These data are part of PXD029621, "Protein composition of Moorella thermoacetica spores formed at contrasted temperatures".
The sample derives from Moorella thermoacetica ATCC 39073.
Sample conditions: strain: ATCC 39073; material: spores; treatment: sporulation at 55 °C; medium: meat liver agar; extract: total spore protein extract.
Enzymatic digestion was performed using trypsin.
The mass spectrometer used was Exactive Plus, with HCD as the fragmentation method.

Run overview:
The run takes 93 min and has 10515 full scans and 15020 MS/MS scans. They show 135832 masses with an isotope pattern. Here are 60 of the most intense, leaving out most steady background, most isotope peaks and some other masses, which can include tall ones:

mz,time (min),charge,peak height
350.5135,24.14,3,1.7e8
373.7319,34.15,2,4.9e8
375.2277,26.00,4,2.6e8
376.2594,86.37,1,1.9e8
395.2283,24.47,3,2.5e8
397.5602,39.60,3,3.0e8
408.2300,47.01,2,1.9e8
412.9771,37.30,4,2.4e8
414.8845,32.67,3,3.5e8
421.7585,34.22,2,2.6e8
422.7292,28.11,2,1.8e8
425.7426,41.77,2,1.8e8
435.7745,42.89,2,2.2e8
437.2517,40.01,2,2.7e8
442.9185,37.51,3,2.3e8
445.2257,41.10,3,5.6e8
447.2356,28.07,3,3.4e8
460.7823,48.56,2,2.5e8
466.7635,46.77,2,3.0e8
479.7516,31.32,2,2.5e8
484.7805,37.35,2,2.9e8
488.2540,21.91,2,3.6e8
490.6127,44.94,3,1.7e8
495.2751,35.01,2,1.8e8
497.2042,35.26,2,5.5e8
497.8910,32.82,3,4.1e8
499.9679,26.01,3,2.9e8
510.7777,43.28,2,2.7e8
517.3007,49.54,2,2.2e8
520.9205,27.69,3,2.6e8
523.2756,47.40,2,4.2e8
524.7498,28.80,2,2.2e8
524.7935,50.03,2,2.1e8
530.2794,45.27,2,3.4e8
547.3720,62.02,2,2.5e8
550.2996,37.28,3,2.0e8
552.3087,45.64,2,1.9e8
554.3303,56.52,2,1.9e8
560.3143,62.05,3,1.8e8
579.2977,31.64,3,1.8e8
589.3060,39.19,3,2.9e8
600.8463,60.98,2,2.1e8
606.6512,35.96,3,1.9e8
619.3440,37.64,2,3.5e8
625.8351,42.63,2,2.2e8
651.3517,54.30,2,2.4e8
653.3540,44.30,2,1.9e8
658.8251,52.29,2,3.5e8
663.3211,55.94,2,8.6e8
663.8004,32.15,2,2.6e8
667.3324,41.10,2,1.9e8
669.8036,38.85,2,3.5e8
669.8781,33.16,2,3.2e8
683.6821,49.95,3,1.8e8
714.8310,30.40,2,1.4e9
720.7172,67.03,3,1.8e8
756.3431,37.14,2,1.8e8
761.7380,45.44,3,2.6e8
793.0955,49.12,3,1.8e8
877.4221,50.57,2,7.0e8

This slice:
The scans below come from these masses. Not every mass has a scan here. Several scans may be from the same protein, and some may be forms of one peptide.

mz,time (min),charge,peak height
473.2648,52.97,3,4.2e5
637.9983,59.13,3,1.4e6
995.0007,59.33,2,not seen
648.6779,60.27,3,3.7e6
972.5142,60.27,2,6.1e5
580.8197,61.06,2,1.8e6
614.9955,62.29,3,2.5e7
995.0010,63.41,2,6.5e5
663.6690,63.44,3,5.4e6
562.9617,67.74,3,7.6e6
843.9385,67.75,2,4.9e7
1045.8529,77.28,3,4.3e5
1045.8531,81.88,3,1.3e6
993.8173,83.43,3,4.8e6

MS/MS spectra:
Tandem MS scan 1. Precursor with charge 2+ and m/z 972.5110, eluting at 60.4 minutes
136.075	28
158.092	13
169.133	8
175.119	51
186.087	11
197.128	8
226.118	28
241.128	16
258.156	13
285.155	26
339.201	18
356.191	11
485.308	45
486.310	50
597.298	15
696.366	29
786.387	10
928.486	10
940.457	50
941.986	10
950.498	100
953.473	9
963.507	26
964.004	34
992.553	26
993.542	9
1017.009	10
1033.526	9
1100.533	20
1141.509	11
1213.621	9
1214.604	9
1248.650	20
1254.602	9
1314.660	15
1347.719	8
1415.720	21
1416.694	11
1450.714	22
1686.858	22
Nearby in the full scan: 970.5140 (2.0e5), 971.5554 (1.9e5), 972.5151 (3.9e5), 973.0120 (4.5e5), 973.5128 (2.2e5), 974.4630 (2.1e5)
Best match: TRGTITTIFQEVGYTTR [confident, 99%]
From: Sulfide dehydrogenase (Flavoprotein) subunit SudB (Moth_1518, Q2RIB2)
Fragment annotation:
175.119 y1
597.298 y5
696.366 y6
953.473 y8
1100.533 y9
1213.621 y10
1314.660 y11
1415.720 y12
1686.858 y15
258.156 b2
1248.650 b11
1347.719 b12
158.092 y1-NH3
241.128 b2-NH3
963.507 prec-H2O^2+
964.004 prec-NH3^2+
136.075 Imm-Y

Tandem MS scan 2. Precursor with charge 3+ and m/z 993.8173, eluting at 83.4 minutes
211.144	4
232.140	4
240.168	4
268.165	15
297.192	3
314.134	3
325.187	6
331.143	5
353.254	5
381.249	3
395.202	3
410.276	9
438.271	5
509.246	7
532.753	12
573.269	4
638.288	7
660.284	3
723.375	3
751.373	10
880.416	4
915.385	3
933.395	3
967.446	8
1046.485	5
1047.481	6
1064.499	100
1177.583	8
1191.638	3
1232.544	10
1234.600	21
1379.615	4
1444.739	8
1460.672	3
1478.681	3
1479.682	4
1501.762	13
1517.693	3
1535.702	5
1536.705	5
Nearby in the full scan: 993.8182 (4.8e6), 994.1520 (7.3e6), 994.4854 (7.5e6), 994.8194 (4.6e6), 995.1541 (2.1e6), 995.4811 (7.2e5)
Best match: LGC[Carbamidomethyl]LETGDSLADFVGPLGLPSEIENYGR [confident, 99%]
From: Sulfide dehydrogenase (Flavoprotein) subunit SudB (Moth_1518, Q2RIB2)
Fragment annotation:
232.140 y2
395.202 y3
509.246 y4
638.288 y5
751.373 y6
880.416 y7
967.446 y8
1064.499 y9
532.753 y9^2+
1177.583 y10
1234.600 y11
1444.739 y13
1501.762 y14
331.143 b3
573.269 b5
933.395 b9
1046.485 b10
1232.544 b12
1379.615 b13
1478.681 b14
1535.702 b15
1047.481 y9-NH3
915.385 b9-H2O
1460.672 b14-H2O
1517.693 b15-H2O
211.144 internal PL
268.165 internal GPL
314.134 internal PSE
325.187 internal GPLG
381.249 internal PLGL
1479.682 b14 13C
1536.705 b15 13C

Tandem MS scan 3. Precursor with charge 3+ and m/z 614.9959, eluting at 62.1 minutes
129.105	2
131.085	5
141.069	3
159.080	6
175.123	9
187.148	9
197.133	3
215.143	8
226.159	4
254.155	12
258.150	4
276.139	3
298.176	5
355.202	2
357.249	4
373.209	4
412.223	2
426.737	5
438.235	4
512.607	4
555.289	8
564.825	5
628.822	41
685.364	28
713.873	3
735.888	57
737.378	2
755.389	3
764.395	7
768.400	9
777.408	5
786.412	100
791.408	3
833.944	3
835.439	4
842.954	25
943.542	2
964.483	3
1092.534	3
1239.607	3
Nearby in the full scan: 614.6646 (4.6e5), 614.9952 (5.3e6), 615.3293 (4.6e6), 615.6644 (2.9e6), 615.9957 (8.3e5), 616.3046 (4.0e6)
Best match: GTITTIFQEVGYTTRR [probable, 90%]
From: Sulfide dehydrogenase (Flavoprotein) subunit SudB (Moth_1518, Q2RIB2)
Fragment annotation:
426.737 y7^2+
555.289 y9^2+
628.822 y10^2+
685.364 y11^2+
735.888 y12^2+
786.412 y13^2+
842.954 y14^2+
373.209 b4
835.439 y7-NH3
964.483 y8-NH3
1092.534 y9-NH3
1239.607 y10-NH3
777.408 y13-H2O^2+
833.944 y14-H2O^2+

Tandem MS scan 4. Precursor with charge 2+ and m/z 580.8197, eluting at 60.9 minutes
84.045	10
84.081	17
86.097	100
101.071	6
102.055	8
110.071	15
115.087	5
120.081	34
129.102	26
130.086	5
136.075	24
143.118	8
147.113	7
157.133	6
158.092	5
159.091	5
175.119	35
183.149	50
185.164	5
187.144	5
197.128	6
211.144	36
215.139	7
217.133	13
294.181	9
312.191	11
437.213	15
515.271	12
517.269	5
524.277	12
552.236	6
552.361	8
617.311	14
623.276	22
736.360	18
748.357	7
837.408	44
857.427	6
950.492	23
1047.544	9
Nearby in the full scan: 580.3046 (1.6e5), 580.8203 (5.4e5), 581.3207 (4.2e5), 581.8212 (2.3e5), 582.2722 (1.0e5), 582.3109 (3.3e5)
Best match: IPLTIADFDR [confident, 99%]
From: Sulfide dehydrogenase (Flavoprotein) subunit SudB (Moth_1518, Q2RIB2)
Fragment annotation:
175.119 y1
437.213 y3
552.236 y4
623.276 y5
736.360 y6
837.408 y7
950.492 y8
1047.544 y9
524.277 y9^2+
211.144 b2
158.092 y1-NH3
515.271 y9-H2O^2+
183.149 a2
187.144 internal LT-CO
197.128 internal LT-H2O
215.139 internal LT
294.181 internal PLT-H2O
312.191 internal PLT
86.097 Imm-L/I
120.081 Imm-F

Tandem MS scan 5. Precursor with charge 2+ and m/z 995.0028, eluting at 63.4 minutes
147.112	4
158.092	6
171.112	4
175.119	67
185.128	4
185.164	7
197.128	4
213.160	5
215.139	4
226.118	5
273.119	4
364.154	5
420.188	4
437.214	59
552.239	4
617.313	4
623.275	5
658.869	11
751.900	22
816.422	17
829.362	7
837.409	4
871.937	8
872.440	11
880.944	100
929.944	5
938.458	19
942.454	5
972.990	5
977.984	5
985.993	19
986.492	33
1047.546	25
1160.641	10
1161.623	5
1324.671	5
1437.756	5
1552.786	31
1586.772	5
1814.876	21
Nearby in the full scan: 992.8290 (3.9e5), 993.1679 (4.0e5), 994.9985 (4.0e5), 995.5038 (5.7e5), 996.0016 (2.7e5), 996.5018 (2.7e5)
Relative to scan 4, this peptide measures about 828.37 Da heavier. Shared peaks include that scan's y1, y3, y4, y5, y7 and y9. Moved by the same mass, divided by the ion's charge: scan 4's y9^2+ to 938.458 (y16^2+ here).
Best match: LDEEGERIPLTIADFDR [confident, 99%]
From: Sulfide dehydrogenase (Flavoprotein) subunit SudB (Moth_1518, Q2RIB2)
Fragment annotation:
175.119 y1
437.214 y3
552.239 y4
623.275 y5
837.409 y7
1047.546 y9
658.869 y11^2+
751.900 y13^2+
816.422 y14^2+
880.944 y15^2+
938.458 y16^2+
829.362 b7
942.454 b8
1437.756 b13
1552.786 b14
1814.876 b16
158.092 y1-NH3
273.119 y2-NH3
420.188 y3-NH3
871.937 y15-H2O^2+
929.944 y16-NH3^2+
985.993 prec-H2O^2+
986.492 prec-NH3^2+
185.128 internal IA
197.128 internal LT-H2O
215.139 internal LT
872.440 y15-H2O^2+ 13C

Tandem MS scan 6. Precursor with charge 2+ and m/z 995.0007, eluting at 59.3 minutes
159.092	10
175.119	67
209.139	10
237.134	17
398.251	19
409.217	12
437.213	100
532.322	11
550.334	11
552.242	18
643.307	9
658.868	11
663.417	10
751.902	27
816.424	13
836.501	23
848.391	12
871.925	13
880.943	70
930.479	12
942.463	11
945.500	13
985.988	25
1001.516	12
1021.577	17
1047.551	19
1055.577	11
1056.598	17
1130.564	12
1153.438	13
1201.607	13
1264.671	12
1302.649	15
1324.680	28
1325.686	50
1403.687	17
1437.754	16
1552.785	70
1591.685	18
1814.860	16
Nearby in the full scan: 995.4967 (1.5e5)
Same precursor as scan 5, but 4 min earlier. The peaks in common include scan 5's y1, y3, y4, y9, y11^2+, y13^2+, y14^2+ and y15^2+.
Best match: LDEEGERIPLTIADFDR [confident, 99%]
From: Sulfide dehydrogenase (Flavoprotein) subunit SudB (Moth_1518, Q2RIB2)
Fragment annotation:
175.119 y1
437.213 y3
552.242 y4
1047.551 y9
658.868 y11^2+
751.902 y13^2+
816.424 y14^2+
880.943 y15^2+
942.463 b8
1437.754 b13
1552.785 b14
1814.860 b16
985.988 prec-H2O^2+

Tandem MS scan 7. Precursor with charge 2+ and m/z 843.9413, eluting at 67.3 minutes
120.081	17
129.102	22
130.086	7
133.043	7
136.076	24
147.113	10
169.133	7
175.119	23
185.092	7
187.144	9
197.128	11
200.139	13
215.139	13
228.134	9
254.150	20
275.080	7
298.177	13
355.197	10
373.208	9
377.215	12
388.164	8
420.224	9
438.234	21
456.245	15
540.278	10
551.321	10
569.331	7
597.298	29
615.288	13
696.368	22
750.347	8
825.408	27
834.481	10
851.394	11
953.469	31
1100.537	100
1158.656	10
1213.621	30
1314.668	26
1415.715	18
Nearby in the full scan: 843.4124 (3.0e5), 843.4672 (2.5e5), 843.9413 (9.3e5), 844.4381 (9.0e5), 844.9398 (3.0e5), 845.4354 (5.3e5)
Compared with scan 1, the neutral mass is about 257.14 Da lighter. Shared peaks include that scan's y1, y5, y6, y8, y9, y10, y11 and y12.
Best match: GTITTIFQEVGYTTR [confident, 99%]
From: Sulfide dehydrogenase (Flavoprotein) subunit SudB (Moth_1518, Q2RIB2)
Fragment annotation:
175.119 y1
377.215 y3
540.278 y4
597.298 y5
696.368 y6
825.408 y7
953.469 y8
1100.537 y9
1213.621 y10
1314.668 y11
1415.715 y12
373.208 b4
254.150 b3-H2O
355.197 b4-H2O
456.245 b5-H2O
569.331 b6-H2O
187.144 internal TI-CO
197.128 internal TI-H2O
215.139 internal TI
120.081 Imm-F
136.076 Imm-Y

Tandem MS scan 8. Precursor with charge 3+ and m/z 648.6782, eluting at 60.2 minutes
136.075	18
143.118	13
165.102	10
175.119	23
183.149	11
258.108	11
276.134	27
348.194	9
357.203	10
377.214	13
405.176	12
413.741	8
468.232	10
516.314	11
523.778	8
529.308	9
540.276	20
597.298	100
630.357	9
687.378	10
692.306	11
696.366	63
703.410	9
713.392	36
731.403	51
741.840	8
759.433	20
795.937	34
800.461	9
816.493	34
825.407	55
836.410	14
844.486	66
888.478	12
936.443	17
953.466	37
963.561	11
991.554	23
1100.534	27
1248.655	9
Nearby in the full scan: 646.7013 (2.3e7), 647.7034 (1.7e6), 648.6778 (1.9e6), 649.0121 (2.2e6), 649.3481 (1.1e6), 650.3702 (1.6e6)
The same neutral mass as scan 1, at another charge and at about the same time. Shared peaks include that scan's b11, y1, y5, y6, y8 and y9.
Best match: TRGTITTIFQEVGYTTR [confident, 99%]
From: Sulfide dehydrogenase (Flavoprotein) subunit SudB (Moth_1518, Q2RIB2)
Fragment annotation:
175.119 y1
377.214 y3
540.276 y4
597.298 y5
696.366 y6
825.407 y7
953.466 y8
1100.534 y9
529.308 b5
630.357 b6
731.403 b7
844.486 b8
991.554 b9
1248.655 b11
936.443 y8-NH3
468.232 y8-H2O^2+
713.392 b7-H2O
357.203 b7-H2O^2+
413.741 b8-H2O^2+
703.410 a7
816.493 a8
963.561 a9
258.108 internal QE
276.134 internal FQ
405.176 internal FQE
136.075 Imm-Y

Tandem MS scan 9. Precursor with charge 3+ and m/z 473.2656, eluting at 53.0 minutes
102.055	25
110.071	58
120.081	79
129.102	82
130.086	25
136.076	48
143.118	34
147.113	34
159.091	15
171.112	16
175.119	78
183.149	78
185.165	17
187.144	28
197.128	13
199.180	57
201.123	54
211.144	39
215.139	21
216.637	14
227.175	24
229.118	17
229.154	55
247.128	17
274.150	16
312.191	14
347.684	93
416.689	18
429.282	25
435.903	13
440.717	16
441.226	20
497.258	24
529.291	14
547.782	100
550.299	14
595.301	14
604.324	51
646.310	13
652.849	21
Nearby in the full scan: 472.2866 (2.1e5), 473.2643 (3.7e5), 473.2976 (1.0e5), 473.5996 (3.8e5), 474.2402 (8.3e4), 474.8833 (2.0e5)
Relative to scan 4, this peptide measures about 257.15 Da heavier. Shared peaks include scan 4's b2 and y1. Moved by the same mass, divided by the ion's charge: that scan's y9^2+ to 652.849 (y11^2+ here).
Best match: IPLTIADFDRTR [confident, 99%]
From: Sulfide dehydrogenase (Flavoprotein) subunit SudB (Moth_1518, Q2RIB2)
Fragment annotation:
175.119 y1
216.637 y3^2+
274.150 y4^2+
347.684 y5^2+
440.717 y7^2+
497.258 y8^2+
547.782 y9^2+
604.324 y10^2+
652.849 y11^2+
211.144 b2
183.149 a2
187.144 internal LT-CO
197.128 internal LT-H2O
215.139 internal LT
312.191 internal PLT
120.081 Imm-F

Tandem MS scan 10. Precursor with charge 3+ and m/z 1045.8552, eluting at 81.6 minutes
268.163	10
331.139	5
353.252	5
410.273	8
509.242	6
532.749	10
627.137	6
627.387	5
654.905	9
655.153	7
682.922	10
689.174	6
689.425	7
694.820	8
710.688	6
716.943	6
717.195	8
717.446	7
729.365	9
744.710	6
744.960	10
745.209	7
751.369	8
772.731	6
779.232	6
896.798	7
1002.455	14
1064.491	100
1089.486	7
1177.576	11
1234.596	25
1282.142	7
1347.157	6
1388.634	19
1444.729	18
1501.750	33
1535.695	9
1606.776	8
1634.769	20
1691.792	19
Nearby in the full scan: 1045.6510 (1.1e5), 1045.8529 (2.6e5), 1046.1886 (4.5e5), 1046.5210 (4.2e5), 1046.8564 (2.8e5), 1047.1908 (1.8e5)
Against scan 2, this peptide measures about 156.11 Da heavier. Shared peaks include scan 2's y4, y6, y9, y9^2+, y10, y11, y13 and y14. Shifted by that mass: scan 2's b9 to 1089.486 (b10 here), b12 to 1388.634 (b13 here), b13 to 1535.695 (b14 here), b14 to 1634.769 (b15 here), b15 to 1691.792 (b16 here).
Best match: RLGC[Carbamidomethyl]LETGDSLADFVGPLGLPSEIENYGR [probable, 90%]
From: Sulfide dehydrogenase (Flavoprotein) subunit SudB (Moth_1518, Q2RIB2)
Fragment annotation:
509.242 y4
751.369 y6
1064.491 y9
532.749 y9^2+
1177.576 y10
1234.596 y11
1444.729 y13
1501.750 y14
729.365 b6
1002.455 b9
1089.486 b10
1388.634 b13
694.820 b13^2+
1535.695 b14
1634.769 b15
1691.792 b16
1606.776 a15
268.163 internal GPL
331.139 internal LGC[Carbamidomethyl]

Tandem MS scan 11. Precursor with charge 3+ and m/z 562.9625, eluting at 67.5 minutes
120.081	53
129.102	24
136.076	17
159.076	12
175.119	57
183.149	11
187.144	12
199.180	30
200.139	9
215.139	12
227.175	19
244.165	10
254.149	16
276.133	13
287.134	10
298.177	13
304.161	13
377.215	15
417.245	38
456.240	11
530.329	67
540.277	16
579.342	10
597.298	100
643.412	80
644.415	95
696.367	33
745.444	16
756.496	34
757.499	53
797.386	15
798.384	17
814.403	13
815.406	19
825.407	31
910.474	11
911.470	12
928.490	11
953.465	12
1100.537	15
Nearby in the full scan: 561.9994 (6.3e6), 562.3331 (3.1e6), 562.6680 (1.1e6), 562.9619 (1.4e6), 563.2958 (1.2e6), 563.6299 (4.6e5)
The same neutral mass as scan 7, at another charge and at about the same time. Shared peaks include scan 7's y1, y3, y4, y5, y6, y7, y8 and y9.
Best match: GTITTIFQEVGYTTR [confident, 99%]
From: Sulfide dehydrogenase (Flavoprotein) subunit SudB (Moth_1518, Q2RIB2)
Fragment annotation:
175.119 y1
377.215 y3
540.277 y4
597.298 y5
696.367 y6
825.407 y7
953.465 y8
1100.537 y9
159.076 b2
254.149 b3-H2O
456.240 b5-H2O
244.165 a3
120.081 Imm-F
136.076 Imm-Y
Probably mixed in: QKGVTGENLLILLER (3+, m/z 561.67): y2 304.161, y3 417.245, y4 530.329, y5 643.412, y6 756.496, b8 814.403

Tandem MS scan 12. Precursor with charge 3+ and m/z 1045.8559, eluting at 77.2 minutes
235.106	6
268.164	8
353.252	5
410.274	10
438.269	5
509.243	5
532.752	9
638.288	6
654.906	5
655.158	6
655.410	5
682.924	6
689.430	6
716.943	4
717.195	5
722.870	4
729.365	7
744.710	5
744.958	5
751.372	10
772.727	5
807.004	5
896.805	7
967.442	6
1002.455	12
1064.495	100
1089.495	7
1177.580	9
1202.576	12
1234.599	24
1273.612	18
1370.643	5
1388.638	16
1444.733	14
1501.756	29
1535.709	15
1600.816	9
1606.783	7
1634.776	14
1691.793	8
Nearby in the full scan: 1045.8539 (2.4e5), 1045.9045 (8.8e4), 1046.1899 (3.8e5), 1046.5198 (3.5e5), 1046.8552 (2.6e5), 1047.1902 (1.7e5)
The same precursor as scan 10, but 4 min earlier. Recurring here: scan 10's y4, y6, y9, y9^2+, y10, y11, y13 and y14.
Best match: RLGC[Carbamidomethyl]LETGDSLADFVGPLGLPSEIENYGR [confident, 99%]
From: Sulfide dehydrogenase (Flavoprotein) subunit SudB (Moth_1518, Q2RIB2)
Fragment annotation:
509.243 y4
638.288 y5
751.372 y6
967.442 y8
1064.495 y9
532.752 y9^2+
1177.580 y10
1234.599 y11
1444.733 y13
722.870 y13^2+
1501.756 y14
1600.816 y15
729.365 b6
1002.455 b9
1089.495 b10
1202.576 b11
1273.612 b12
1388.638 b13
1535.709 b14
1634.776 b15
1691.793 b16
1606.783 a15
268.164 internal GPL

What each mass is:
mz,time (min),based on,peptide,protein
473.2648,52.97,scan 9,IPLTIADFDRTR,Sulfide dehydrogenase (Flavoprotein) subunit SudB (Q2RIB2)
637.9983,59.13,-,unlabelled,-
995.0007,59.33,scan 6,LDEEGERIPLTIADFDR,Sulfide dehydrogenase (Flavoprotein) subunit SudB (Q2RIB2)
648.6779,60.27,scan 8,TRGTITTIFQEVGYTTR,Sulfide dehydrogenase (Flavoprotein) subunit SudB (Q2RIB2)
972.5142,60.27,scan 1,TRGTITTIFQEVGYTTR,Sulfide dehydrogenase (Flavoprotein) subunit SudB (Q2RIB2)
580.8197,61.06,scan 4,IPLTIADFDR,Sulfide dehydrogenase (Flavoprotein) subunit SudB (Q2RIB2)
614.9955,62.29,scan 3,GTITTIFQEVGYTTRR,Sulfide dehydrogenase (Flavoprotein) subunit SudB (Q2RIB2)
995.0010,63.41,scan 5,LDEEGERIPLTIADFDR,Sulfide dehydrogenase (Flavoprotein) subunit SudB (Q2RIB2)
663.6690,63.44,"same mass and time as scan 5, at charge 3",LDEEGERIPLTIADFDR,Sulfide dehydrogenase (Flavoprotein) subunit SudB (Q2RIB2)
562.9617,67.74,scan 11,GTITTIFQEVGYTTR,Sulfide dehydrogenase (Flavoprotein) subunit SudB (Q2RIB2)
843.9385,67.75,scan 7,GTITTIFQEVGYTTR,Sulfide dehydrogenase (Flavoprotein) subunit SudB (Q2RIB2)
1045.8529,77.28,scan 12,RLGC[Carbamidomethyl]LETGDSLADFVGPLGLPSEIENYGR,Sulfide dehydrogenase (Flavoprotein) subunit SudB (Q2RIB2)
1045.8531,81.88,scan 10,RLGC[Carbamidomethyl]LETGDSLADFVGPLGLPSEIENYGR,Sulfide dehydrogenase (Flavoprotein) subunit SudB (Q2RIB2)
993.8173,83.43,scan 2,LGC[Carbamidomethyl]LETGDSLADFVGPLGLPSEIENYGR,Sulfide dehydrogenase (Flavoprotein) subunit SudB (Q2RIB2)

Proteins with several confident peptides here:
- Scans 1, 2, 3, 4, 5, 6, 7, 8, 9, 10, 11 and 12: 8 peptides of Sulfide dehydrogenase (Flavoprotein) subunit SudB (Moth_1518, Q2RIB2). These scans cover residues 38-100 of its 279 residues.